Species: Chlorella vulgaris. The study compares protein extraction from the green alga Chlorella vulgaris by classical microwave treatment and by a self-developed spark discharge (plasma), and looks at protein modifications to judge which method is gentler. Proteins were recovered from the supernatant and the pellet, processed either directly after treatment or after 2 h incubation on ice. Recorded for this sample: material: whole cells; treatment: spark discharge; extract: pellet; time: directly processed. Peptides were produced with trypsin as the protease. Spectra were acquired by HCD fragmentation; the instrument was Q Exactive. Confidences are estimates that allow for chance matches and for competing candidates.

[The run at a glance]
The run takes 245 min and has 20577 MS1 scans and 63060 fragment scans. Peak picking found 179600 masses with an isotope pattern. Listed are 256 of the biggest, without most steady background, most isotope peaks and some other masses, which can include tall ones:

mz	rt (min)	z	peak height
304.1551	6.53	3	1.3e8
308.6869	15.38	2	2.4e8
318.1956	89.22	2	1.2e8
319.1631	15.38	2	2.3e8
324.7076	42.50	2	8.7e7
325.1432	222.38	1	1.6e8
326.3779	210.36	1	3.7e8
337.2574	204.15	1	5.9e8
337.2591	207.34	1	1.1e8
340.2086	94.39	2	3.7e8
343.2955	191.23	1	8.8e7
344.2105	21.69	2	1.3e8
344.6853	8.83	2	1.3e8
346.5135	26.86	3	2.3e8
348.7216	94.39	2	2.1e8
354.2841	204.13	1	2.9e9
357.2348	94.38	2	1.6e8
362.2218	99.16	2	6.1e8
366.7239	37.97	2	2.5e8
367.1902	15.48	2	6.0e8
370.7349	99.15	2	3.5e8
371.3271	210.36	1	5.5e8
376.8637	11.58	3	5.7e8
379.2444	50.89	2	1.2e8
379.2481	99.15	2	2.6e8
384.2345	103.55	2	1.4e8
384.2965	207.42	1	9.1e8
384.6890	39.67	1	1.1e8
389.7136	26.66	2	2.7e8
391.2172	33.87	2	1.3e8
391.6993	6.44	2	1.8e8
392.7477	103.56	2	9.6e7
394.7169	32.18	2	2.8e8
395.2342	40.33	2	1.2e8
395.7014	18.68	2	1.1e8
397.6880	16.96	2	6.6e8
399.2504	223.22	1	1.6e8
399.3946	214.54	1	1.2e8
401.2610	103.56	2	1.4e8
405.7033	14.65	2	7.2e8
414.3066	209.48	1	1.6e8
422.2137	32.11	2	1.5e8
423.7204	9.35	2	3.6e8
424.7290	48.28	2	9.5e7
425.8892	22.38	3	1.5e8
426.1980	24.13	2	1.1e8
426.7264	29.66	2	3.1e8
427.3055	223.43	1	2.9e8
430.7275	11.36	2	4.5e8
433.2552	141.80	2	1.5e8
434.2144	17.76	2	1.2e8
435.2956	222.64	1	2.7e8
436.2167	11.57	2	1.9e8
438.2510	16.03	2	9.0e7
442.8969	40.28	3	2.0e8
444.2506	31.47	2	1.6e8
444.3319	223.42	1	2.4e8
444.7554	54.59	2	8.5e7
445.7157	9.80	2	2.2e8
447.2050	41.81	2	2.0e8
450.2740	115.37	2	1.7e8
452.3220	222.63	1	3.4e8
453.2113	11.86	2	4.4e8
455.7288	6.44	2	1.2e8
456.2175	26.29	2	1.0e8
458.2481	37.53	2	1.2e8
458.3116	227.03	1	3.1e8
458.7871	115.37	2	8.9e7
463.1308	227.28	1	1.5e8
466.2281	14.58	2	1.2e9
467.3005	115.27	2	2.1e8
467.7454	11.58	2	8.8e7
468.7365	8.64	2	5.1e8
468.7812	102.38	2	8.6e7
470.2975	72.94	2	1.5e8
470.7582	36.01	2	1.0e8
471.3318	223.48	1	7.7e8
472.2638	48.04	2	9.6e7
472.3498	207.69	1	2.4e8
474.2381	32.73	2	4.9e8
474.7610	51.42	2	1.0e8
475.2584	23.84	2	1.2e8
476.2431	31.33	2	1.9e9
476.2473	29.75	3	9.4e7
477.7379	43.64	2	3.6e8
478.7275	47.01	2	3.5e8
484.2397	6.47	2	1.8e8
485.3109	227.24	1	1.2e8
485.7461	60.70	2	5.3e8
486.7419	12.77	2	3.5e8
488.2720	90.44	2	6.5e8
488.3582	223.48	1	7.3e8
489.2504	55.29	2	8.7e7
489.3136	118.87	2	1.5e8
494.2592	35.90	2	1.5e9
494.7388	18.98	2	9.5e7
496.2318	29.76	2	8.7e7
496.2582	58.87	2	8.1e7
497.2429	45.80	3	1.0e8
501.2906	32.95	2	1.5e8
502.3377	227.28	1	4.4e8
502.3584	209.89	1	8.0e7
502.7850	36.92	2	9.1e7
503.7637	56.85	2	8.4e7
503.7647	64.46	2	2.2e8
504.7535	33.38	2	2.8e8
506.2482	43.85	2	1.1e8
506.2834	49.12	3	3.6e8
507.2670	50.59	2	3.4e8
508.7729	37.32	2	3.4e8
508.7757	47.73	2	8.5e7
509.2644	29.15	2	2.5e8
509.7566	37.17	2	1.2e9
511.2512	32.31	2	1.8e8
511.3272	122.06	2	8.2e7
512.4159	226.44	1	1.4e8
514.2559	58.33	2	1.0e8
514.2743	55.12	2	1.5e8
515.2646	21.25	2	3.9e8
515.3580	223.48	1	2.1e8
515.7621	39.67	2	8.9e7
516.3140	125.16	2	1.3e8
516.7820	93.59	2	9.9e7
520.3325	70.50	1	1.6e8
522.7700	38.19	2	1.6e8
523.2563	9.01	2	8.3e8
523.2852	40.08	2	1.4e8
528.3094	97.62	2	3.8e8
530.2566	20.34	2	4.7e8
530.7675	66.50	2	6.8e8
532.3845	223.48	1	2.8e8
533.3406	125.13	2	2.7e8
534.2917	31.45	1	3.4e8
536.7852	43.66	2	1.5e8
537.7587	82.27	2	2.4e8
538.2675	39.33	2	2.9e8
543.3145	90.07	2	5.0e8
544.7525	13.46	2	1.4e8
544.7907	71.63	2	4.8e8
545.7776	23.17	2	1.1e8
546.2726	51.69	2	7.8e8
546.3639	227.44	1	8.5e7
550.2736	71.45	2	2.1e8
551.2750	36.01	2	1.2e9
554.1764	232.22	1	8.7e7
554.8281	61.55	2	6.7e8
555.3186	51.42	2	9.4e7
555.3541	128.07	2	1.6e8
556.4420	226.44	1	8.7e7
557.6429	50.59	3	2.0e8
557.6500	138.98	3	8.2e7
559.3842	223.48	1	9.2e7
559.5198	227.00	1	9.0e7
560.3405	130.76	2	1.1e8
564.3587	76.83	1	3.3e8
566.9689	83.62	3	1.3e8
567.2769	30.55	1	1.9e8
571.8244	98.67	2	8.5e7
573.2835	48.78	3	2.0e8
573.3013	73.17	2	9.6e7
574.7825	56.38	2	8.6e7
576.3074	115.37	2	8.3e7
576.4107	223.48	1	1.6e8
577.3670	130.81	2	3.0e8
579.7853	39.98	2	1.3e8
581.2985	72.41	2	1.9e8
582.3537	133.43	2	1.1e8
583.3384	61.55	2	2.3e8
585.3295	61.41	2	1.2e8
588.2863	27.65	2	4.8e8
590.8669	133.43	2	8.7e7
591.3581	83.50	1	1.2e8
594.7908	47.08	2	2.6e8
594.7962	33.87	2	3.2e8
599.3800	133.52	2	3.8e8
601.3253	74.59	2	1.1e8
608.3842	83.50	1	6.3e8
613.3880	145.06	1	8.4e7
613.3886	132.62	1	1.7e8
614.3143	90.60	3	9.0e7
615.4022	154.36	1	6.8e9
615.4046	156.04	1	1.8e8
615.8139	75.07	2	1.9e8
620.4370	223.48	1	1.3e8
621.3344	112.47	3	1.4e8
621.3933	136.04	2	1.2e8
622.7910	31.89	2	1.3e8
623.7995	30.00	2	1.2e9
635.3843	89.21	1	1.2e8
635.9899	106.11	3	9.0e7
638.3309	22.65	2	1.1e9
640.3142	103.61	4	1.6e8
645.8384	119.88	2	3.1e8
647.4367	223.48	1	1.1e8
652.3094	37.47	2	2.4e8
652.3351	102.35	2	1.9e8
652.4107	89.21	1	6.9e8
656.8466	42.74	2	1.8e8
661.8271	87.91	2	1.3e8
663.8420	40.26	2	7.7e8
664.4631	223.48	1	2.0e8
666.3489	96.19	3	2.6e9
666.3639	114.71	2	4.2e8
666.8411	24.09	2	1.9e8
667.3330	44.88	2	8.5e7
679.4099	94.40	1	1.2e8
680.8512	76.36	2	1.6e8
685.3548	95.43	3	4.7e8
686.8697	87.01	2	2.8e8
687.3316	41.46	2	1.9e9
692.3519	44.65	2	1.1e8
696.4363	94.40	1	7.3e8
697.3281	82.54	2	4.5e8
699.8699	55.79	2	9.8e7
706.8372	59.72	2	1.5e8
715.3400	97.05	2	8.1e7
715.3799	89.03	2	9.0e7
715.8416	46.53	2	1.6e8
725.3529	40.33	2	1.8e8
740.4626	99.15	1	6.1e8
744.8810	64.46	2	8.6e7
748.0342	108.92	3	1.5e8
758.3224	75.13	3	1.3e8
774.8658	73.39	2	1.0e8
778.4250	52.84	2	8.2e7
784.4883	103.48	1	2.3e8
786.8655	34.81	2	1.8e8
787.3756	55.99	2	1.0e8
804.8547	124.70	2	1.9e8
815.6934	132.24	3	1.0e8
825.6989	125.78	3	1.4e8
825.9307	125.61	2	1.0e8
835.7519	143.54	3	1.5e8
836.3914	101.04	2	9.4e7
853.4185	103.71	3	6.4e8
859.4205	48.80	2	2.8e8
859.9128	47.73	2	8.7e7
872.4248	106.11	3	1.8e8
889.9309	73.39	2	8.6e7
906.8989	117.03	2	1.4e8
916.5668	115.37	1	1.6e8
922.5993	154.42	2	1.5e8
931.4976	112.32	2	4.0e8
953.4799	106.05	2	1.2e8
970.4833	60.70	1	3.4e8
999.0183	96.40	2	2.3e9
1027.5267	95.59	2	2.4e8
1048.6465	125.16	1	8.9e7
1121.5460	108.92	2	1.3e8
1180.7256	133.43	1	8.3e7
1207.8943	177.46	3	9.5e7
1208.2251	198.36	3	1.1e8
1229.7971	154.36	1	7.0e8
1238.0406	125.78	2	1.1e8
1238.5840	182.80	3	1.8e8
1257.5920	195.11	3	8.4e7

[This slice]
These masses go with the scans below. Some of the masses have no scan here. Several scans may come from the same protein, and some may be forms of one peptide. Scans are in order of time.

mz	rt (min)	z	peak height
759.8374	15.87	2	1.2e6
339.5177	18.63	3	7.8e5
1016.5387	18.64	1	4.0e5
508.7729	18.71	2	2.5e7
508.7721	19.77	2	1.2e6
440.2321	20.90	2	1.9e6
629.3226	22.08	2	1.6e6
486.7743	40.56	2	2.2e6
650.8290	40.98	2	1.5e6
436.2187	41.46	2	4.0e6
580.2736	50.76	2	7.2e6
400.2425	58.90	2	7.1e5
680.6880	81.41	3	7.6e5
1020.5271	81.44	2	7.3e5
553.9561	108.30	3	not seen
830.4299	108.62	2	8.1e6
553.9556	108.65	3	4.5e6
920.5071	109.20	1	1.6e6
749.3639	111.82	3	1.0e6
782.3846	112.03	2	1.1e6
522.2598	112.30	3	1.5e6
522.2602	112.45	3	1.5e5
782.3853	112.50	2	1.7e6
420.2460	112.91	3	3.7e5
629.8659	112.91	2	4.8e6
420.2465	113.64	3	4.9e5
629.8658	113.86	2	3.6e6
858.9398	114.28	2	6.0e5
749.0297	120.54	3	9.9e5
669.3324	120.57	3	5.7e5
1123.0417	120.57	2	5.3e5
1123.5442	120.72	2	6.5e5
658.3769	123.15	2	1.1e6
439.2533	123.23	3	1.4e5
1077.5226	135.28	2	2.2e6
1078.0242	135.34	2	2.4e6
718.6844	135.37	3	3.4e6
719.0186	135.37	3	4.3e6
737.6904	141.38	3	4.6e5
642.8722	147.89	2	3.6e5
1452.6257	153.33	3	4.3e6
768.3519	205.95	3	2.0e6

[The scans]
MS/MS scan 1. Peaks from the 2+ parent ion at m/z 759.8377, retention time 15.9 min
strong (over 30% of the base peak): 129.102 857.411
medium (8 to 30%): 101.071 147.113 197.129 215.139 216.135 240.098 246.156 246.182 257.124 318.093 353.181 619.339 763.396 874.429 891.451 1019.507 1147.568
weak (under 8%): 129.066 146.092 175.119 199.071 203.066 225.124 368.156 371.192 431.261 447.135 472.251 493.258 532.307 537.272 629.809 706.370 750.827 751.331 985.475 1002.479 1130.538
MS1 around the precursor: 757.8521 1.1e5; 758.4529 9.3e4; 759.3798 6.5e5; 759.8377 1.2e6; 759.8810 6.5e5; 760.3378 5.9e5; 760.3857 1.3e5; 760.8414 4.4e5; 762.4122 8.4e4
Ion assignments: y8 at 857.411, internal SDD at 318.093, y2 at 246.156, b4 at 447.135, y9^2+ at 493.258, y1 at 175.119, y4 at 472.251, precursor-H2O^2+ isotope at 751.331, b2-H2O at 199.071, precursor-H2O^2+ at 750.827
ID: [Acetyl]-SSDDSKPNSSPEAR - probable, 90%
From: Uncharacterized protein (D9Q98_000585, A0A9D4Z1P9)

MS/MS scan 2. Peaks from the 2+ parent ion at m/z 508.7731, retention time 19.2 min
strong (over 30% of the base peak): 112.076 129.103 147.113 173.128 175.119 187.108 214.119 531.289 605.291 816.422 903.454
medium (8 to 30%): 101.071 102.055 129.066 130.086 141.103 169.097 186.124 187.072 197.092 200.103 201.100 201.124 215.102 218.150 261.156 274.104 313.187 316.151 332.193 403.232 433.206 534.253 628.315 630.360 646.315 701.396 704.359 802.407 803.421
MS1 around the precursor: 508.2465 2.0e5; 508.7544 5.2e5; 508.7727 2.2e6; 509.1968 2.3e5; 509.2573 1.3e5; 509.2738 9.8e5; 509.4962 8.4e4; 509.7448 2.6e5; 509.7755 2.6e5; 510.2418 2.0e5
Ion assignments: b2 at 214.119, y1-H2O at 129.103, y1 at 147.113, y6 at 605.291, y7 at 704.359, internal TGD at 274.104, a2 at 186.124, y8 at 803.421, y2 at 261.156, y1-NH3 at 130.086, b2-NH3 at 197.092, b3 at 313.187, y5 at 534.253, y4 at 433.206
ID: VNVVATGDNK - secure, 99%
From: Phosphoserine aminotransferase (D9Q98_001024, A0A9D4U0K5)

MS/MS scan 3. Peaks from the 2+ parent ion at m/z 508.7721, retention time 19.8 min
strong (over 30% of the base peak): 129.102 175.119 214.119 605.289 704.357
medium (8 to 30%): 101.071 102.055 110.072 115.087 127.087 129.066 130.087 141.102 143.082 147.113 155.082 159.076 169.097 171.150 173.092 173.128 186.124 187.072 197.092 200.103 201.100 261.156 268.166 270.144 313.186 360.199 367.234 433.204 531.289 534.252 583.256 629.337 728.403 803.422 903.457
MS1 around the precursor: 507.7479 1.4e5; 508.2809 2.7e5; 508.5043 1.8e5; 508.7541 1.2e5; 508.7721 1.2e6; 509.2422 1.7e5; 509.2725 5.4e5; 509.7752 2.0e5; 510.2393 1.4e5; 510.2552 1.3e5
The same precursor as scan 2. The peaks in common include that scan's b3, y1, y2, y4, y5, y6, y7 and y8.
Ion assignments: b2 at 214.119, y1-H2O at 129.102, y6 at 605.289, y7 at 704.357, b3 at 313.186, a2 at 186.124, y1 at 147.113, y5 at 534.252, y2 at 261.156, y8 at 803.422, internal AT-H2O at 155.082, y4 at 433.204, b2-NH3 at 197.092, internal AT at 173.092, y1-NH3 at 130.087, internal TG at 159.076
ID: VNVVATGDNK - secure, 99%
From: Phosphoserine aminotransferase (D9Q98_001024, A0A9D4U0K5)

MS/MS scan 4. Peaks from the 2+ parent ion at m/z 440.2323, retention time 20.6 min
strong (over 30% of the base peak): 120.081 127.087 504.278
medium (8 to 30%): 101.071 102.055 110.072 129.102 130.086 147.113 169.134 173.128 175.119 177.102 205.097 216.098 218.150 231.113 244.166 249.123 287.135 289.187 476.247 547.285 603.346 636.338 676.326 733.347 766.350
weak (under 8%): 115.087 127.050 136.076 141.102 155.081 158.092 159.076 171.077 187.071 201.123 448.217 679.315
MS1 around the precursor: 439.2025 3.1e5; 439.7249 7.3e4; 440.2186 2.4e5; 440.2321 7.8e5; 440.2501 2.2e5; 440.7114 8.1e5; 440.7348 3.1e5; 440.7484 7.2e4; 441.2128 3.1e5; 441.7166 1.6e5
Ion assignments: imm(F) at 120.081, y5 at 504.278, b7 at 733.347, y1-H2O at 129.102, y1 at 147.113, a2 at 249.123, y1-NH3 at 130.086, a1 at 102.055, y6 at 603.346, internal SQ at 216.098, y3 at 289.187, internal SQA at 287.135, imm(Q) at 101.071, y2 at 218.150, y2-NH3 at 201.123
ID: EFVSQAAK - secure, 99%
From: Phosphoserine aminotransferase (D9Q98_001024, A0A9D4U0K5)

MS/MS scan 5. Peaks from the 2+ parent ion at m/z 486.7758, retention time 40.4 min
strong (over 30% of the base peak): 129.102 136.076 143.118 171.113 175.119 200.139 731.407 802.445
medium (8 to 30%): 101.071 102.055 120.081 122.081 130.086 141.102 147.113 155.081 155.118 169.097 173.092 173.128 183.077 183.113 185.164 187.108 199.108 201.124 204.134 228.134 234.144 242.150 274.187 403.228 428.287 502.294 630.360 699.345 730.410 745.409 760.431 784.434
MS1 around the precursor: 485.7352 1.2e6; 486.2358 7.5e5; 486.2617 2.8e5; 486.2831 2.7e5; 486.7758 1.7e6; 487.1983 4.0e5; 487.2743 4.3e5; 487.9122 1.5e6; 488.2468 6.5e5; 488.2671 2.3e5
Ion assignments: a2 at 143.118, b2 at 171.113, y7 at 802.445, y1 at 175.119, internal QV-CO at 200.139, y6 at 731.407, y2 at 274.187, y5 at 630.360, y4 at 502.294, internal AT-H2O at 155.081, imm(Q) at 101.071, imm(E) at 102.055, y3 at 403.228, internal QV at 228.134, y7-H2O at 784.434, b3 at 242.150, internal AT at 173.092
ID: GIATQVEVR - secure, 99%
From: ACT domain-containing protein (D9Q98_002301, A0A9D4TW48)

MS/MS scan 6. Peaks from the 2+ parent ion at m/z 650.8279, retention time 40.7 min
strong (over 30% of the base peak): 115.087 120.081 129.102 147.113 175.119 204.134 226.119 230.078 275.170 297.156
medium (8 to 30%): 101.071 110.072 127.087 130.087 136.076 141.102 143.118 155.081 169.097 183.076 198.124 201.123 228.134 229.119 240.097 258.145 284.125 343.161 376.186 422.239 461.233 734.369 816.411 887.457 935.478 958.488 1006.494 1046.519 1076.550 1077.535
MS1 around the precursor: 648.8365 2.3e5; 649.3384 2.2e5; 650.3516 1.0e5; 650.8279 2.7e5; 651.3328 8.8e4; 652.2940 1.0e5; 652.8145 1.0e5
Ion assignments: y1-H2O at 129.102, b3 at 230.078, y1 at 147.113, imm(Q) at 101.071, y8 at 887.457, y1-NH3 at 130.087, y9 at 958.488, internal GGL at 228.134, y7 at 816.411, b4 at 343.161, y2-H2O at 258.145, y4 at 461.233
ID: DGGLAAVQQANEK - secure, 99%
From: Phosphoserine aminotransferase (D9Q98_001024, A0A9D4U0K5)

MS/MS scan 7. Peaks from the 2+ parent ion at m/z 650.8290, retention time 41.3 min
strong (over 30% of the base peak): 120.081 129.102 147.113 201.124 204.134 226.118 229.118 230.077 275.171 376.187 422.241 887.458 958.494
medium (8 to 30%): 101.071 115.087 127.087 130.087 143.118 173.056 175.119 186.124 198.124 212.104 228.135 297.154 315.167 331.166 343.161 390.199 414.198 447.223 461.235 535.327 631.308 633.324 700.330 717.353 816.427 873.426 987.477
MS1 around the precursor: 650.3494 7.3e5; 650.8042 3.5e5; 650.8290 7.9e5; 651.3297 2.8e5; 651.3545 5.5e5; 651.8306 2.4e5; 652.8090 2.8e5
Same precursor as scan 6. Shared peaks include scan 6's b3, b4, y1, y4, y7, y8 and y9.
Ion assignments: b3 at 230.077, y1-H2O at 129.102, y1 at 147.113, y9 at 958.494, y8 at 887.458, y1-NH3 at 130.087, y7 at 816.427, imm(Q) at 101.071, b4 at 343.161, b2 at 173.056, y4 at 461.235, internal GGL at 228.135, y6-NH3 at 700.330, y3 at 390.199, y6 at 717.353, a4 at 315.167, b5 at 414.198
ID: DGGLAAVQQANEK - secure, 99%
From: Phosphoserine aminotransferase (D9Q98_001024, A0A9D4U0K5)

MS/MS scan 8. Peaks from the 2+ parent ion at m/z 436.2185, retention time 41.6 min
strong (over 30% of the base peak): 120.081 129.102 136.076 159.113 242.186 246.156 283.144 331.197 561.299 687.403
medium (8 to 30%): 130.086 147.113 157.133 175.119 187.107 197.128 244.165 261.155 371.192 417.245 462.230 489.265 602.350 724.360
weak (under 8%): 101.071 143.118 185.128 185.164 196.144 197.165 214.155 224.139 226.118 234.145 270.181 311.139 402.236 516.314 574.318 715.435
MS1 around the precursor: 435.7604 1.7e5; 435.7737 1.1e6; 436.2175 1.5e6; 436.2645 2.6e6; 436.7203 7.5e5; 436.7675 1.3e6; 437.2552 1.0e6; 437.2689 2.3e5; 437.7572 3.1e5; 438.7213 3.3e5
Ion assignments: imm(F) at 120.081, imm(Y) at 136.076, y2 at 246.156, y5 at 561.299, a2 at 283.144, y1 at 175.119, y4 at 462.230, y6 at 724.360, b2 at 311.139
ID: FYVTDAR - secure, 98%
From: ACT domain-containing protein (D9Q98_002301, A0A9D4TW48)

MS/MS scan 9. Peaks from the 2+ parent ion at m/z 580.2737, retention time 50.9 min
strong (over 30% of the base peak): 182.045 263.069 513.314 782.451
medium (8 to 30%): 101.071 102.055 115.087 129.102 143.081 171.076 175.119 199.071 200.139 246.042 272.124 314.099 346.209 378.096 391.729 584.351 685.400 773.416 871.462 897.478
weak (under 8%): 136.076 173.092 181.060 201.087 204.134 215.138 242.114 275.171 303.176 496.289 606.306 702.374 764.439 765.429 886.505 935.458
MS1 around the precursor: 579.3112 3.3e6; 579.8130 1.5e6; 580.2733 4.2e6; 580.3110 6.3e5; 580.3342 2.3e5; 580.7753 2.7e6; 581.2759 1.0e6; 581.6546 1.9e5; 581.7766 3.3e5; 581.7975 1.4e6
Ion assignments: y8 at 782.451, y5 at 513.314, b2 at 263.069, y9 at 897.478, b3-CH4SO at 314.099, y6 at 584.351, y7 at 685.400, b3 at 378.096, b2-CH4SO at 199.071, y8^2+ at 391.729, y1 at 175.119, internal TA at 173.092, y8-NH3 at 765.429, y8-H2O at 764.439, y5-NH3 at 496.289, y3 at 303.176
ID: DM[Oxidation]DPTAPLGAR - secure, 99%
From: ACT domain-containing protein (D9Q98_002301, A0A9D4TW48)

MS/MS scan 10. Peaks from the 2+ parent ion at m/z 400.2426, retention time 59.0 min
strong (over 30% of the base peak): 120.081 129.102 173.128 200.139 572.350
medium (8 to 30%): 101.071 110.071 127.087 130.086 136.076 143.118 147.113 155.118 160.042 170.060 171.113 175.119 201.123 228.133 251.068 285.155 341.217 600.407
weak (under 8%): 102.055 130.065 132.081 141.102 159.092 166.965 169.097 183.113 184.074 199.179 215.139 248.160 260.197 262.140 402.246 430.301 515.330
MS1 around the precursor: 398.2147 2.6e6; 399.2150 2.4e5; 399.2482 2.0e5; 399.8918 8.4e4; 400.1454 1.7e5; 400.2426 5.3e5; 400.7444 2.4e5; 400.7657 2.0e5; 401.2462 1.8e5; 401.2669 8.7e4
Ion assignments: y5 at 572.350, a2 at 200.139, y1 at 175.119, b2 at 228.133, b3 at 285.155, internal LNI at 341.217, y3 at 402.246, y4 at 515.330
ID: [Carbamidomethyl]-GLGLNIR - outside chance, 25%
From: ACT domain-containing protein (D9Q98_002301, A0A9D4TW48), if the peptide is right

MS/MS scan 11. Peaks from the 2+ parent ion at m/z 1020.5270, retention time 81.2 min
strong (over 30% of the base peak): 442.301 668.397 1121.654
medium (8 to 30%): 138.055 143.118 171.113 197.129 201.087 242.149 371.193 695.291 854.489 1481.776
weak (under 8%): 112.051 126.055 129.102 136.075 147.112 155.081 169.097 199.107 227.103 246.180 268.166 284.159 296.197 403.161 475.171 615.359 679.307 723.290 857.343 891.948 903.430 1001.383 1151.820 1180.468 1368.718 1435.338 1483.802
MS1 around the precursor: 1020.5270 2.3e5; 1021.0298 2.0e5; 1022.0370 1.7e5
Ion assignments: y6 at 668.397, y11 at 1121.654, y4 at 442.301, b2 at 171.113, internal AE at 201.087, y8 at 854.489, a2 at 143.118, internal VP at 197.129, b3 at 242.149, y15 at 1481.776, b4 at 371.193, y2 at 246.180, y1-H2O at 129.102, internal PVV at 296.197, internal TP at 199.107, internal PA at 169.097, internal PAV at 268.166, internal SVP at 284.159, y1 at 147.112, internal PE at 227.103
ID: AVAESTN[Deamidated]GSTPAVSVPEPVVK - probable, 90%
From: ACT domain-containing protein (D9Q98_002301, A0A9D4TW48)

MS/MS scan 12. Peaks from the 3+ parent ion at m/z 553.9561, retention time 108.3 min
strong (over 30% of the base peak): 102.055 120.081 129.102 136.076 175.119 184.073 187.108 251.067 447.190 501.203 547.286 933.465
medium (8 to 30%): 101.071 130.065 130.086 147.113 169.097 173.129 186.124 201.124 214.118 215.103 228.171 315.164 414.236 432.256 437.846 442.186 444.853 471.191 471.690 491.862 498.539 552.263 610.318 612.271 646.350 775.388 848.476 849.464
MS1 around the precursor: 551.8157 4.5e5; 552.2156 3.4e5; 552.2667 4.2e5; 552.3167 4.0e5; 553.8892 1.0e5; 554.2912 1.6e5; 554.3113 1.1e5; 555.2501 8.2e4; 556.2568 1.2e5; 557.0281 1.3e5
Ion assignments: a2 at 187.108, y5 at 547.286, y9 at 933.465, y1 at 175.119, imm(E) at 102.055, y4 at 432.256, y6 at 646.350, y6-NH3^2+ at 315.164, b2 at 215.103, internal VSLN at 414.236, b6-H2O at 610.318, y7 at 775.388
ID: DVSLNVVSAEVDTVGR - probable, 90%
From: ACT domain-containing protein (D9Q98_002301, A0A9D4TW48)

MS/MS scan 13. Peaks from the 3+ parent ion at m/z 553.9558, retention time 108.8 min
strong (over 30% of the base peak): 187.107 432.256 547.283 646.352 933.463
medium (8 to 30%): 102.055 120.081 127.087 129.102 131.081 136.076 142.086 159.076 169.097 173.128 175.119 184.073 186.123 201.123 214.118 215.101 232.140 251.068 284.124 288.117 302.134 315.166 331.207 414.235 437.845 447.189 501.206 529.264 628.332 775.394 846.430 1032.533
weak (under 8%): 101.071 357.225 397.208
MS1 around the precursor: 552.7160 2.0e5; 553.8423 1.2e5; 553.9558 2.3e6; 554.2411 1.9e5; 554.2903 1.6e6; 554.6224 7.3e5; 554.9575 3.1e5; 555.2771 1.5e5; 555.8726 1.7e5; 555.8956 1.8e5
The same precursor as scan 12. Shared peaks include that scan's b2, y1, y4, y5, y6, y7 and y9.
Ion assignments: a2 at 187.107, y5 at 547.283, y9 at 933.463, y4 at 432.256, y6 at 646.352, y6-NH3^2+ at 315.166, b2 at 215.101, y7 at 775.394, imm(E) at 102.055, internal SL-CO at 173.128, internal NV-CO at 186.123, y10 at 1032.533, b6 at 628.332, internal SL at 201.123, y1 at 175.119, internal VSLN at 414.235, y2 at 232.140, b5 at 529.264, y8 at 846.430, internal NV at 214.118, internal SA at 159.076, b3-H2O at 284.124, y3 at 331.207, b3 at 302.134, internal SA-CO at 131.081, internal SAE at 288.117, b4-H2O at 397.208
ID: DVSLNVVSAEVDTVGR - secure, 99%
From: ACT domain-containing protein (D9Q98_002301, A0A9D4TW48)

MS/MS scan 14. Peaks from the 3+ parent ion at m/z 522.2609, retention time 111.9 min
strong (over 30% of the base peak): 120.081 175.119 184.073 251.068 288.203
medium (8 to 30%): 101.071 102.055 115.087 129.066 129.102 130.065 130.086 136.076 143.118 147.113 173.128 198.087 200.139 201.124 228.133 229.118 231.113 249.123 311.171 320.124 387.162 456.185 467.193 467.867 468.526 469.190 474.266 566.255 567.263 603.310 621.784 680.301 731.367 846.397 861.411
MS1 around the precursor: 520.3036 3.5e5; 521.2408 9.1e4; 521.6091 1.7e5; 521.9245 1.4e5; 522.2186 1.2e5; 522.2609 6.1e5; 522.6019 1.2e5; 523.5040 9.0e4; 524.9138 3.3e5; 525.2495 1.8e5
Ion assignments: imm(F) at 120.081, y2 at 288.203, y1 at 175.119, y5 at 603.310, a1 at 102.055, imm(Q) at 101.071, y7 at 731.367, y4 at 474.266, y8 at 846.397, b3-H2O at 387.162, a2 at 249.123
ID: EFQSIIDGAEADLR via the M+1 peak - probable, 90%
From: Phosphoserine aminotransferase (D9Q98_001024, A0A9D4U0K5)

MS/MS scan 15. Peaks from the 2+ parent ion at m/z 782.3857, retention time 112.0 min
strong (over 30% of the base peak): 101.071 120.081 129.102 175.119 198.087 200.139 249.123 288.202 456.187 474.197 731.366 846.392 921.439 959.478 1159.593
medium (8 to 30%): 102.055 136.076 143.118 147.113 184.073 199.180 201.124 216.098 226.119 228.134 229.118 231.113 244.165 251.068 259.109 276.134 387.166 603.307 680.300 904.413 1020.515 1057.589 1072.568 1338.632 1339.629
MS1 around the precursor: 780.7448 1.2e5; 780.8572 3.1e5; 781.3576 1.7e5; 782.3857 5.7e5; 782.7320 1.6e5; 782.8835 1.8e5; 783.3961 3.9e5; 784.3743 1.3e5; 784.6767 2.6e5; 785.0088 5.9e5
Ion assignments: y9 at 959.478, y2 at 288.202, y8 at 846.392, imm(F) at 120.081, y7 at 731.366, imm(Q) at 101.071, y11 at 1159.593, b4-H2O at 474.197, internal QS-H2O at 198.087, y1 at 175.119, a2 at 249.123, internal SI at 201.124, y5 at 603.307, b3-H2O at 387.166, y10 at 1072.568, internal QS at 216.098, internal FQ at 276.134, internal ID at 229.118, b2-H2O at 259.109, a1 at 102.055
ID: EFQSIIDGAEADLR - secure, 99%
From: Phosphoserine aminotransferase (D9Q98_001024, A0A9D4U0K5)

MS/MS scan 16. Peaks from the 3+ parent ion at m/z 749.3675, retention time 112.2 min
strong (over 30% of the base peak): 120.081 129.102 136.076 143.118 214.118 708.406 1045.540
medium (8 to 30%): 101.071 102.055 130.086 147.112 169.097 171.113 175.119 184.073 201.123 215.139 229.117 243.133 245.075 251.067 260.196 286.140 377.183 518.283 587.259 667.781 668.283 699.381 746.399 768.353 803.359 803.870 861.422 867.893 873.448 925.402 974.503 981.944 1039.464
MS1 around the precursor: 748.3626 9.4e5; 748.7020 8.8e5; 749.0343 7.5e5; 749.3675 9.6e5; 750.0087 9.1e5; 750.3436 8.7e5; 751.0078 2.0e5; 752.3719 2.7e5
Ion assignments: imm(Y) at 136.076, internal AAA at 214.118, imm(F) at 120.081, internal VDA at 286.140, y7 at 699.381, y1 at 175.119, y9 at 873.448, b7 at 746.399
ID: VLYDAIAGSN[Deamidated]GFYSSPVDAAAR via the M+1 peak - uncertain, 40%; else VLYDAIAGSNGFYSSPVDAAAR via the M+2 peak - outside chance, 10%
From: Phosphoserine aminotransferase (D9Q98_001024, A0A9D4U0K5), if the peptide is right

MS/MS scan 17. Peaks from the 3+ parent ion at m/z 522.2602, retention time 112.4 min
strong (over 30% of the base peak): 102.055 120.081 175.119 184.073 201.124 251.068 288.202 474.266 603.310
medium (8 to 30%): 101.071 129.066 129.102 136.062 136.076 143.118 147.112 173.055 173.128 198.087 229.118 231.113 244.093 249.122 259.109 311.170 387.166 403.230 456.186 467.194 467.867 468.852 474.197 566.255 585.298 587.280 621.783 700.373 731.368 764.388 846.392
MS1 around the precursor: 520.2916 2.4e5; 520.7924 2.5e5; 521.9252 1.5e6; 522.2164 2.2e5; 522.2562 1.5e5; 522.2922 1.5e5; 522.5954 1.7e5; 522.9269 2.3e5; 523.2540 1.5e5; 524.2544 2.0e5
Ion assignments: y2 at 288.202, imm(F) at 120.081, y5 at 603.310, y1 at 175.119, internal SI at 201.124, a1 at 102.055, y4 at 474.266, imm(Q) at 101.071, y7 at 731.368, y8 at 846.392, b4-H2O at 474.197, internal ID at 229.118, b3-H2O at 387.166, internal DGA at 244.093, internal SI-CO at 173.128, b2-H2O at 259.109, internal DG at 173.055, y3 at 403.230, y5-H2O at 585.298, a2 at 249.122, b5-H2O at 587.280, internal GA at 129.066
ID: EFQSIIDGAEADLR via the M+1 peak - secure, 99%
From: Phosphoserine aminotransferase (D9Q98_001024, A0A9D4U0K5)

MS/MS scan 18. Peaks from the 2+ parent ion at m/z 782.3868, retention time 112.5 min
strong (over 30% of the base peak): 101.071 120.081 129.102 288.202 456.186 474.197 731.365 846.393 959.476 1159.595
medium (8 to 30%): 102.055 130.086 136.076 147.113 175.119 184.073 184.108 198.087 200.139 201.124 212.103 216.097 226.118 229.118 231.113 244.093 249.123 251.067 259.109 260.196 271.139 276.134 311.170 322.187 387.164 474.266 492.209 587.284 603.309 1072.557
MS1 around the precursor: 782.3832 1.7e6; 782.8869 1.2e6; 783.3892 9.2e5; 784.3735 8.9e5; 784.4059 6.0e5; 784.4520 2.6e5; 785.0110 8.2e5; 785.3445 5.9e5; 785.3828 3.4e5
Same precursor as scan 15. The peaks in common include that scan's y1, y2, y5, y7, y8, y9, y10 and y11.
Ion assignments: y9 at 959.476, y2 at 288.202, y7 at 731.365, y8 at 846.393, imm(F) at 120.081, y11 at 1159.595, imm(Q) at 101.071, b4-H2O at 474.197, y1 at 175.119, b3-H2O at 387.164, a2 at 249.123, internal QS-H2O at 198.087, internal SI at 201.124, y10 at 1072.557, b2-H2O at 259.109, y4 at 474.266, a1 at 102.055, internal FQ at 276.134, internal QS at 216.097, internal ID at 229.118, b4 at 492.209, y5 at 603.309, b5-H2O at 587.284, internal DGA at 244.093
ID: EFQSIIDGAEADLR - secure, 99%
From: Phosphoserine aminotransferase (D9Q98_001024, A0A9D4U0K5)

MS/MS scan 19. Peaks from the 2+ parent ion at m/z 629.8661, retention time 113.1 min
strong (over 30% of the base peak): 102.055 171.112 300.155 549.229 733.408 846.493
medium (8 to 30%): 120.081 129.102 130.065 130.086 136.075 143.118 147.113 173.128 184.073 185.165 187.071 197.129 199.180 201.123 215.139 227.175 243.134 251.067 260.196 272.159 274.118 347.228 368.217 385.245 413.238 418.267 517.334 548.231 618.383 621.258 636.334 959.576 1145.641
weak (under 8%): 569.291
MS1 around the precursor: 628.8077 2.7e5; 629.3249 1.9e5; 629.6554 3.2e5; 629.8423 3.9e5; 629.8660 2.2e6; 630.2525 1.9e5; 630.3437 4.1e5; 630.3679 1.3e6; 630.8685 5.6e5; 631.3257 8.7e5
Ion assignments: b3 at 300.155, b2 at 171.112, y7 at 733.408, y8 at 846.493, imm(E) at 102.055, y6 at 618.383, a2 at 143.118, y4 at 418.267, y9 at 959.576, y1 at 147.113, y3 at 347.228, y1-H2O at 129.102, y11 at 1145.641, internal GE at 187.071, a3 at 272.159, b4 at 413.238, internal EL-CO at 215.139, internal EL at 243.134, a4 at 385.245, y1-NH3 at 130.086, internal LL-CO at 199.180, y2 at 260.196, y5 at 517.334, internal LL at 227.175, internal TV-CO at 173.128, internal TV at 201.123
ID: LGELLDTVASLK - secure, 99%
From: ACT domain-containing protein (D9Q98_002301, A0A9D4TW48)

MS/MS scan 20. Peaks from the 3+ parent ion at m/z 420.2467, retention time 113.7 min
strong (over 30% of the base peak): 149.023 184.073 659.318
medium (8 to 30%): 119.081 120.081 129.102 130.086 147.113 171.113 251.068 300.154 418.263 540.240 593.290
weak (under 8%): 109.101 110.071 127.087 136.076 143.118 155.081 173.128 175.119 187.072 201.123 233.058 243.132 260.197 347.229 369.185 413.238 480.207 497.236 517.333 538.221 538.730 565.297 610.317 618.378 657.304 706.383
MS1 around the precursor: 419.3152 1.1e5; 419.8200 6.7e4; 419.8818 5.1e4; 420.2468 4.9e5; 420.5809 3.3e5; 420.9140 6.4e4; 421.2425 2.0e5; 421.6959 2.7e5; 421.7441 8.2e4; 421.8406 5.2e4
The same neutral mass as scan 19, in a different charge state. Shared peaks include scan 19's b3, b4, y1, y2, y3, y4, y5 and y6.
Ion assignments: y4 at 418.263, y1 at 147.113, y1-H2O at 129.102, y1-NH3 at 130.086, b3 at 300.154, b2 at 171.113, a2 at 143.118, y3 at 347.229, y6 at 618.378, y5 at 517.333, y2 at 260.197, y4-NH3^2+ at 201.123, b4 at 413.238
ID: LGELLDTVASLK - secure, 99%
From: ACT domain-containing protein (D9Q98_002301, A0A9D4TW48)

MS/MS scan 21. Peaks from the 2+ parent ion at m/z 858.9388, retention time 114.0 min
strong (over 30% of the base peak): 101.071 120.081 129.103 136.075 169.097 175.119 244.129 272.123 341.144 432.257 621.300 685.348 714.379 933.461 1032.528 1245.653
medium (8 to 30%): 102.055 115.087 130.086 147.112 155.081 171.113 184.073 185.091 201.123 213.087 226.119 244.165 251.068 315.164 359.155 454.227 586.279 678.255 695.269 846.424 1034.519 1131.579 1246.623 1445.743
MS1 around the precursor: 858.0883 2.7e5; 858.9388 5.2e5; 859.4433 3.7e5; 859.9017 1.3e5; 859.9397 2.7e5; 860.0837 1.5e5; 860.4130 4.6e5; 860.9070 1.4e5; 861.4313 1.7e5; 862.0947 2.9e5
Relative to scan 12, this peptide measures about 57.02 Da heavier. Recurring here: that scan's y1, y4 and y9. Moved by the same mass: scan 12's b2 to 272.123.
Ion assignments: a2 at 244.129, y10 at 1032.528, y9 at 933.461, b3-H2O at 341.144, b2 at 272.123, y14-H2O^2+ at 714.379, y12 at 1245.653, y4 at 432.257, y1 at 175.119, b6 at 685.348, b3 at 359.155, b5 at 586.279, internal SL at 201.123, b4-H2O at 454.227, y14 at 1445.743, y11 at 1131.579, imm(E) at 102.055, internal SLN at 315.164, y8 at 846.424
ID: [Carbamidomethyl]-DVSLNVVSAEVDTVGR - favoured, 70%
From: ACT domain-containing protein (D9Q98_002301, A0A9D4TW48), if the peptide is right

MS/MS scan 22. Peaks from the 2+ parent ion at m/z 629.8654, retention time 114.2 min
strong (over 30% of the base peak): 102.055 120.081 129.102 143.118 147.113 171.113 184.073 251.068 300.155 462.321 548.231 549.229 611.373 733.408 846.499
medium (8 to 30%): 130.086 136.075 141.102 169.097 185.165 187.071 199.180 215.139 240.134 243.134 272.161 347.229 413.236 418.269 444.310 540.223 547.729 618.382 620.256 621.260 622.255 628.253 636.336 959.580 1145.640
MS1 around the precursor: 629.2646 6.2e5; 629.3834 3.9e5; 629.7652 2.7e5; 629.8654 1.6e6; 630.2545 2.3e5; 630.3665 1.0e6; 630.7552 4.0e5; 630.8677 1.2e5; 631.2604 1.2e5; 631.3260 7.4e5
Same precursor as scan 19. The peaks in common include scan 19's y1, y3, y4, y6, y7, y8, y9 and y11.
Ion assignments: b3 at 300.155, b2 at 171.113, y7 at 733.408, y8 at 846.499, y1-H2O at 129.102, a2 at 143.118, imm(E) at 102.055, y1 at 147.113, y6 at 618.382, b4 at 413.236, y4 at 418.269, y9 at 959.580, y3 at 347.229, y11 at 1145.640, a3 at 272.161, y1-NH3 at 130.086
ID: LGELLDTVASLK - secure, 99%
From: ACT domain-containing protein (D9Q98_002301, A0A9D4TW48)

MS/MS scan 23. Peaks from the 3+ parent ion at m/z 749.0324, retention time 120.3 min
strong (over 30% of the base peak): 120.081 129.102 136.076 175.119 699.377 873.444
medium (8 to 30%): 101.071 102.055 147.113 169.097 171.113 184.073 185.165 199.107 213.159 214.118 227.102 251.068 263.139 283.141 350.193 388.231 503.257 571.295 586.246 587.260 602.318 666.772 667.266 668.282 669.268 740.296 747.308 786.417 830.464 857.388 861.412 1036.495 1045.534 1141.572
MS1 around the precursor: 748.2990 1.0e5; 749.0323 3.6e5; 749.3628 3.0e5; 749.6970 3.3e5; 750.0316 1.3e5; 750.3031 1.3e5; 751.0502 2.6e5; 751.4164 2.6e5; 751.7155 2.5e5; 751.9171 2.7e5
Ion assignments: imm(Y) at 136.076, imm(F) at 120.081, y7 at 699.377, y9 at 873.444, y1 at 175.119, y8 at 786.417, y4 at 388.231, a2 at 185.165, b2 at 213.159, internal AAA at 214.118, y5 at 503.257, y10 at 1036.495, y7^2+ at 350.193, y6 at 602.318
ID: VLYDAIAGSN[Deamidated]GFYSSPVDAAAR - probable, 85%; else VLYDAIAGSNGFYSSPVDAAAR via the M+1 peak - outside chance, 5%
From: Phosphoserine aminotransferase (D9Q98_001024, A0A9D4U0K5)

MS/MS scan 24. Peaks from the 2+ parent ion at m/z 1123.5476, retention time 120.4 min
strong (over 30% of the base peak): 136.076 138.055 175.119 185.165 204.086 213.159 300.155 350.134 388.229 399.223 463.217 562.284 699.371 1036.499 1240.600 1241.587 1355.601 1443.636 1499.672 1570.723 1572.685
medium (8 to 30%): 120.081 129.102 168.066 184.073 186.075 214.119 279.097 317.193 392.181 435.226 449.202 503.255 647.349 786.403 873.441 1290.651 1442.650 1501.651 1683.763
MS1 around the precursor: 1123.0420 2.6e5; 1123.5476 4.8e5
Ion assignments: y16 at 1570.723, y4 at 388.229, y12 at 1240.600, y15 at 1499.672, imm(Y) at 136.076, y1 at 175.119, y13 at 1355.601, b5 at 562.284, internal LYDA at 463.217, a2 at 185.165, internal YDA at 350.134, y7 at 699.371, internal DAI at 300.155, y10 at 1036.499, b2 at 213.159, internal LYD at 392.181, imm(F) at 120.081, y8 at 786.403, y3 at 317.193, internal AAA at 214.119, internal YD at 279.097, y9 at 873.441, y14 at 1442.650, y5 at 503.255
ID: VLYDAIAGSN[Deamidated]GFYSSPVDAAAR via the M+1 peak - probable, 90%
From: Phosphoserine aminotransferase (D9Q98_001024, A0A9D4U0K5)

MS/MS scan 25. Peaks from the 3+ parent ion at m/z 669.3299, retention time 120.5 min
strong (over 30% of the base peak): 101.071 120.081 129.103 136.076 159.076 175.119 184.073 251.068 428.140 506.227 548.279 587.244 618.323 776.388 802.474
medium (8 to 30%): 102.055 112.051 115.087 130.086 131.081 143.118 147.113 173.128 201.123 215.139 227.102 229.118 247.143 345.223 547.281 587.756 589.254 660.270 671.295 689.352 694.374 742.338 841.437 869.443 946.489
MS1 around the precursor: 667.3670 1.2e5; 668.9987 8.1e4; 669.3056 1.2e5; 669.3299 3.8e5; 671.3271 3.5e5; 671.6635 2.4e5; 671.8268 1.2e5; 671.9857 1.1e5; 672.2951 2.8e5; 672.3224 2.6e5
Ion assignments: y8 at 776.388, y1 at 175.119, y6 at 618.323, b2 at 159.076, y5 isotope at 548.279, imm(E) at 102.055, y7 at 689.352, y10 at 946.489, y5 at 547.281, y3 at 345.223, a2 at 131.081, b8-H2O at 671.295, b9-H2O at 742.338
ID: SATGTAEAALDAGISAASDAVR via the M+1 peak - probable, 90%
From: Uncharacterized protein (D9Q98_000585, A0A9D4Z1P9)

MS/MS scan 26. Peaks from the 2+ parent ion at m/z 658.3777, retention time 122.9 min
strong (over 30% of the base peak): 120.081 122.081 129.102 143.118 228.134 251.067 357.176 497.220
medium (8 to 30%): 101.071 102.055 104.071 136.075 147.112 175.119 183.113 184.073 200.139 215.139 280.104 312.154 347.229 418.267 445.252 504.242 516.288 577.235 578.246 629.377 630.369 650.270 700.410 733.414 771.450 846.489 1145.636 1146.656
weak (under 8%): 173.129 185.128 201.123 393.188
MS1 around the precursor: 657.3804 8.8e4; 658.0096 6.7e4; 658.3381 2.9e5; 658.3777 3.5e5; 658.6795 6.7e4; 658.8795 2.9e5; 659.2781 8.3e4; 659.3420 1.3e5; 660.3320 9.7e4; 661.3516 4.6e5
Relative to scan 20, the neutral mass is about 57.02 Da heavier. Shared peaks include that scan's y1, y3 and y4. Moved by the same mass: that scan's b2 to 228.134, b3 to 357.176.
Ion assignments: a1 at 143.118, b3 at 357.176, b2 at 228.134, y1-H2O at 129.102, a2 at 200.139, y8 at 846.489, y1 at 147.112, y11 at 1145.636, imm(E) at 102.055, y7 at 733.414, y4 at 418.267, y3 at 347.229
ID: [Carbamidomethyl]-LGELLDTVASLK - probable, 85%
From: ACT domain-containing protein (D9Q98_002301, A0A9D4TW48)

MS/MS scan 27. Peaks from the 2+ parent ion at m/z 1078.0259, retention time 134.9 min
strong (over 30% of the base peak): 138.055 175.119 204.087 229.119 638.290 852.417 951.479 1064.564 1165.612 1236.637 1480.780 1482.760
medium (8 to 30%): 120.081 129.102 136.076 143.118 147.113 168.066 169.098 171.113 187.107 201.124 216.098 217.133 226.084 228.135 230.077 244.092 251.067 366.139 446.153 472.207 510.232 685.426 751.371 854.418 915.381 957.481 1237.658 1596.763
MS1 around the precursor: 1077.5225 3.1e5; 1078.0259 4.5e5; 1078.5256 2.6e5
Ion assignments: y13 at 1480.780, y1 at 175.119, y8 at 951.479, y11 at 1236.637, y7 at 852.417, y10 at 1165.612, y5 at 638.290, y9 at 1064.564, b2 at 229.119, imm(Y) at 136.076, imm(F) at 120.081, internal NE at 244.092, a2 at 201.124, internal DNES at 446.153, y6 at 751.371, internal NE-CO at 216.098, internal DN at 230.077, internal NE-H2O at 226.084, b4 at 472.207, y4 at 510.232
ID: IDNESDPFATIVTIQYGDR via the M+1 peak - secure, 99%
From: ACT domain-containing protein (D9Q98_002301, A0A9D4TW48)

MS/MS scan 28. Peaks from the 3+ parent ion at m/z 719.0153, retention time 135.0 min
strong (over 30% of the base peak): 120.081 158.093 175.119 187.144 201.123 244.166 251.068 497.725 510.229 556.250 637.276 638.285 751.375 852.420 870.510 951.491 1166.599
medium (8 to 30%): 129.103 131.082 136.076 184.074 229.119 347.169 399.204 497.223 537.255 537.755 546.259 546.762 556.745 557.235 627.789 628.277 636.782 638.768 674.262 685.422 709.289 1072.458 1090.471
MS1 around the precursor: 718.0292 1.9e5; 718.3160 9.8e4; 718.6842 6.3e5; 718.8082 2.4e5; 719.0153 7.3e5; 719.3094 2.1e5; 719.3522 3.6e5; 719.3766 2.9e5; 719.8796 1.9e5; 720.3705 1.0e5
Ion assignments: y8 at 951.491, y7 at 852.420, imm(F) at 120.081, y5 at 638.285, a2 at 201.123, y1 at 175.119, y6 at 751.375, y4 at 510.229, y1-NH3 at 158.093, imm(Y) at 136.076, b6 at 674.262, b10-H2O at 1072.458, b2 at 229.119, y3 at 347.169, b10 at 1090.471
ID: IDNESDPFATIVTIQYGDR via the M+1 peak - secure, 99%
From: ACT domain-containing protein (D9Q98_002301, A0A9D4TW48)

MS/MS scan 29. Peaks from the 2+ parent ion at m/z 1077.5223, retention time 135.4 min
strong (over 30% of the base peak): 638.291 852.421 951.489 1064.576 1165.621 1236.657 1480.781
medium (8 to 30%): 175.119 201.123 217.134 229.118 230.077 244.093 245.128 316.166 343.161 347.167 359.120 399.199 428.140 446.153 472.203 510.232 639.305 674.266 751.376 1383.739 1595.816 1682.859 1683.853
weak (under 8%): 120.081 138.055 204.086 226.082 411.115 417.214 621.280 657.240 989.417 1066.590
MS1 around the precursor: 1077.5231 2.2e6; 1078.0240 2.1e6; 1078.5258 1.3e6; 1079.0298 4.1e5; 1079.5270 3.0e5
Ion assignments: y13 at 1480.781, y7 at 852.421, y8 at 951.489, y10 at 1165.621, y11 at 1236.657, y5 at 638.291, y9 at 1064.576, y1 at 175.119, internal NE at 244.093, b3 at 343.161, y4 at 510.232, y6 at 751.376, b2 at 229.118, b4 at 472.203, b6 at 674.266, internal DNE at 359.120, y14 at 1595.816, internal PFA at 316.166, internal PF at 245.128, internal DNES at 446.153, internal PF-CO at 217.134, y3 at 347.167, internal DN at 230.077, a2 at 201.123, y12 at 1383.739, internal PFAT at 417.214, internal NE-H2O at 226.082, imm(F) at 120.081, b9 at 989.417, b6-NH3 at 657.240
ID: IDNESDPFATIVTIQYGDR - secure, 99%
From: ACT domain-containing protein (D9Q98_002301, A0A9D4TW48)

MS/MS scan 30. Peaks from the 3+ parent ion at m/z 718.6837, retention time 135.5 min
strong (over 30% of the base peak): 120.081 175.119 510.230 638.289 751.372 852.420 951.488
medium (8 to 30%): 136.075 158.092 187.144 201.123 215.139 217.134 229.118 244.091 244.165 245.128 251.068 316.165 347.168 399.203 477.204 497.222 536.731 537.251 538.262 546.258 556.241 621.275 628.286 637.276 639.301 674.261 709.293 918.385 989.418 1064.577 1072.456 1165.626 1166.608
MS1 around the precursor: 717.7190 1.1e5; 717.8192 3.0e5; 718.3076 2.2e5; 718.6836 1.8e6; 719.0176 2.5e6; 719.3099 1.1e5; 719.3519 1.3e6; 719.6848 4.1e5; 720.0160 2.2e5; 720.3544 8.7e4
The same neutral mass as scan 29, at another charge and at about the same time. Shared peaks include scan 29's y3, y4, y5, y6, y7, y8, y9 and y10.
Ion assignments: y7 at 852.420, y8 at 951.488, imm(F) at 120.081, y5 at 638.289, y6 at 751.372, y1 at 175.119, y4 at 510.230, internal TI-CO at 187.144, b6 at 674.261, a2 at 201.123, b10-H2O at 1072.456, b2 at 229.118, y3 at 347.168, y9 at 1064.577, b8 at 918.385, imm(Y) at 136.075, internal TI at 215.139, internal PF-CO at 217.134, internal PF at 245.128, b9 at 989.418, y10 at 1165.626, internal PFA at 316.165, y1-NH3 at 158.092, internal NE at 244.091
ID: IDNESDPFATIVTIQYGDR - secure, 99%
From: ACT domain-containing protein (D9Q98_002301, A0A9D4TW48)

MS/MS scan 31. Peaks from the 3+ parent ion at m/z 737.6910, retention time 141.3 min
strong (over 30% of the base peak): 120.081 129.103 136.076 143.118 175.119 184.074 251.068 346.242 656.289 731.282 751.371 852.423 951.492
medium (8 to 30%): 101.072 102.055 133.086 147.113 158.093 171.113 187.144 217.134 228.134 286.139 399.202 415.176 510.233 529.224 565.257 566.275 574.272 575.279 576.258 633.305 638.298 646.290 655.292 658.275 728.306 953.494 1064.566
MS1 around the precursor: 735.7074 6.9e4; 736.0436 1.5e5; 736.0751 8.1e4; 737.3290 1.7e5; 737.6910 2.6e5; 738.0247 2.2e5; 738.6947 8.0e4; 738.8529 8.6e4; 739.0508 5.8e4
Compared with scan 29, the neutral mass is about 57.02 Da heavier. Recurring here: that scan's y1, y4, y5, y6, y7, y8 and y9. Shifted by that mass: scan 29's b2 to 286.139, b4 to 529.224, b6 to 731.282.
Ion assignments: imm(F) at 120.081, a1 at 143.118, y8 at 951.492, y7 at 852.423, imm(Y) at 136.076, b6 at 731.282, y1 at 175.119, y6 at 751.371, y5 at 638.298, imm(E) at 102.055, b2 at 286.139, b4 at 529.224, y4 at 510.233, imm(Q) at 101.072, y9 at 1064.566, b1 at 171.113, y1-NH3 at 158.093
ID: [Carbamidomethyl]-IDNESDPFATIVTIQYGDR - probable, 90%
From: ACT domain-containing protein (D9Q98_002301, A0A9D4TW48)

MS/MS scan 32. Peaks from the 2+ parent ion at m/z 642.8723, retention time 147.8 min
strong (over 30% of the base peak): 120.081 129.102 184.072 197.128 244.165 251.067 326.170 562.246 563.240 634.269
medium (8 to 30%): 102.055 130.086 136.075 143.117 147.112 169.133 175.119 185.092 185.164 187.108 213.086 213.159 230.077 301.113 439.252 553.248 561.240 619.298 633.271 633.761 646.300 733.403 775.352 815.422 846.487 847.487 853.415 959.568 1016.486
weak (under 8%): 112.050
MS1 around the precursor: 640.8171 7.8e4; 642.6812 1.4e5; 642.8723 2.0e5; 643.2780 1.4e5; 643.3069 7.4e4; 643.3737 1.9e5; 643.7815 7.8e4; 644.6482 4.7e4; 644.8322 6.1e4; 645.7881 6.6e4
Ion assignments: b3 at 326.170, b2 at 197.128, y1-H2O at 129.102, y1 at 147.112, y7 at 733.403, a2 at 169.133, imm(E) at 102.055, y9 at 959.568, y8 isotope at 847.487, y8 at 846.487, y1-NH3 at 130.086, b4 at 439.252
ID: [Delta:H(2)C(2)]-LGELLDTVASLK - outside chance, 35%
From: ACT domain-containing protein (D9Q98_002301, A0A9D4TW48), if the peptide is right

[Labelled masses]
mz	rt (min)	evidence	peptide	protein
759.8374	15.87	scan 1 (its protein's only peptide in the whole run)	[Acetyl]-SSDDSKPNSSPEAR	Uncharacterized protein (A0A9D4Z1P9) (rests on one peptide)
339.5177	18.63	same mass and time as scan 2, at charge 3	VNVVATGDNK	Phosphoserine aminotransferase (A0A9D4U0K5)
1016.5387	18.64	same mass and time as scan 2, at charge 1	VNVVATGDNK	Phosphoserine aminotransferase (A0A9D4U0K5)
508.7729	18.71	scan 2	VNVVATGDNK	Phosphoserine aminotransferase (A0A9D4U0K5)
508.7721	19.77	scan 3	VNVVATGDNK	Phosphoserine aminotransferase (A0A9D4U0K5)
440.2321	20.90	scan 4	EFVSQAAK	Phosphoserine aminotransferase (A0A9D4U0K5)
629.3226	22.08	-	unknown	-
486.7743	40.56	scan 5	GIATQVEVR	ACT domain-containing protein (A0A9D4TW48)
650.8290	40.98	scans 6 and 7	DGGLAAVQQANEK	Phosphoserine aminotransferase (A0A9D4U0K5)
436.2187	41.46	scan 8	FYVTDAR	ACT domain-containing protein (A0A9D4TW48)
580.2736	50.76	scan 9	DM[Oxidation]DPTAPLGAR	ACT domain-containing protein (A0A9D4TW48)
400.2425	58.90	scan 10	[Carbamidomethyl]-GLGLNIR (only a guess)	ACT domain-containing protein (A0A9D4TW48), if the peptide is right
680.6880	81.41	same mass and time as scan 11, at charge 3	AVAESTN[Deamidated]GSTPAVSVPEPVVK	ACT domain-containing protein (A0A9D4TW48)
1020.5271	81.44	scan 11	AVAESTN[Deamidated]GSTPAVSVPEPVVK	ACT domain-containing protein (A0A9D4TW48)
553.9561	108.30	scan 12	DVSLNVVSAEVDTVGR	ACT domain-containing protein (A0A9D4TW48)
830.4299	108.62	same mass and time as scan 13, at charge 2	DVSLNVVSAEVDTVGR	ACT domain-containing protein (A0A9D4TW48)
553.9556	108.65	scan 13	DVSLNVVSAEVDTVGR	ACT domain-containing protein (A0A9D4TW48)
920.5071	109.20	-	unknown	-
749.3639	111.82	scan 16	VLYDAIAGSN[Deamidated]GFYSSPVDAAAR via the M+1 peak (only a guess)	Phosphoserine aminotransferase (A0A9D4U0K5), if the peptide is right
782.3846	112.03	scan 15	EFQSIIDGAEADLR	Phosphoserine aminotransferase (A0A9D4U0K5)
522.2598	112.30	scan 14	EFQSIIDGAEADLR via the M+1 peak	Phosphoserine aminotransferase (A0A9D4U0K5)
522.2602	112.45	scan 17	EFQSIIDGAEADLR via the M+1 peak	Phosphoserine aminotransferase (A0A9D4U0K5)
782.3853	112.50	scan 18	EFQSIIDGAEADLR	Phosphoserine aminotransferase (A0A9D4U0K5)
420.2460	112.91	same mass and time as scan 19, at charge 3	LGELLDTVASLK	ACT domain-containing protein (A0A9D4TW48)
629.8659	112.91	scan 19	LGELLDTVASLK	ACT domain-containing protein (A0A9D4TW48)
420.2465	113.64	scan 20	LGELLDTVASLK	ACT domain-containing protein (A0A9D4TW48)
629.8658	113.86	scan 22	LGELLDTVASLK	ACT domain-containing protein (A0A9D4TW48)
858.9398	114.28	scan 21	[Carbamidomethyl]-DVSLNVVSAEVDTVGR (uncertain)	ACT domain-containing protein (A0A9D4TW48), if the peptide is right
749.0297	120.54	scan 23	VLYDAIAGSN[Deamidated]GFYSSPVDAAAR	Phosphoserine aminotransferase (A0A9D4U0K5)
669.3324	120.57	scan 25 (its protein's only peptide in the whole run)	SATGTAEAALDAGISAASDAVR via the M+1 peak	Uncharacterized protein (A0A9D4Z1P9) (rests on one peptide)
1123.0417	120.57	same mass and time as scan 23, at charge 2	VLYDAIAGSN[Deamidated]GFYSSPVDAAAR	Phosphoserine aminotransferase (A0A9D4U0K5)
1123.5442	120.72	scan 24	VLYDAIAGSN[Deamidated]GFYSSPVDAAAR via the M+1 peak	Phosphoserine aminotransferase (A0A9D4U0K5)
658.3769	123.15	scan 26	[Carbamidomethyl]-LGELLDTVASLK	ACT domain-containing protein (A0A9D4TW48)
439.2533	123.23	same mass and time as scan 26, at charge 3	[Carbamidomethyl]-LGELLDTVASLK	ACT domain-containing protein (A0A9D4TW48)
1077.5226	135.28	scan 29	IDNESDPFATIVTIQYGDR	ACT domain-containing protein (A0A9D4TW48)
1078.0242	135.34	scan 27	IDNESDPFATIVTIQYGDR via the M+1 peak	ACT domain-containing protein (A0A9D4TW48)
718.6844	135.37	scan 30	IDNESDPFATIVTIQYGDR	ACT domain-containing protein (A0A9D4TW48)
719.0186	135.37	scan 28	IDNESDPFATIVTIQYGDR via the M+1 peak	ACT domain-containing protein (A0A9D4TW48)
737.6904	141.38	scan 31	[Carbamidomethyl]-IDNESDPFATIVTIQYGDR	ACT domain-containing protein (A0A9D4TW48)
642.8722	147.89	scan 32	[Delta:H(2)C(2)]-LGELLDTVASLK (only a guess)	ACT domain-containing protein (A0A9D4TW48), if the peptide is right
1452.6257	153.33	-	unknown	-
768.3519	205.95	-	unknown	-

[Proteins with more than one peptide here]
- Scans 1 and 25: 2 peptides of Uncharacterized protein (D9Q98_000585, A0A9D4Z1P9). These scans cover residues 2-15 and 48-69 of its 269 residues.
- Scans 2, 3, 4, 6, 7, 14, 15, 17, 18, 23 and 24: 5 peptides of Phosphoserine aminotransferase (D9Q98_001024, A0A9D4U0K5). These scans cover residues 91-104, 162-171, 300-312, 316-337 and 355-362 of its 405 residues. Scan 16 may belong here too.
- Scans 5, 8, 9, 11, 12, 13, 19, 20, 22, 26, 27, 28, 29, 30 and 31: 7 peptides of ACT domain-containing protein (D9Q98_002301, A0A9D4TW48). These scans cover residues 49-100, 119-125, 173-183, 185-193 and 223-238 of its 282 residues. Scans 10, 21 and 32 may belong here too.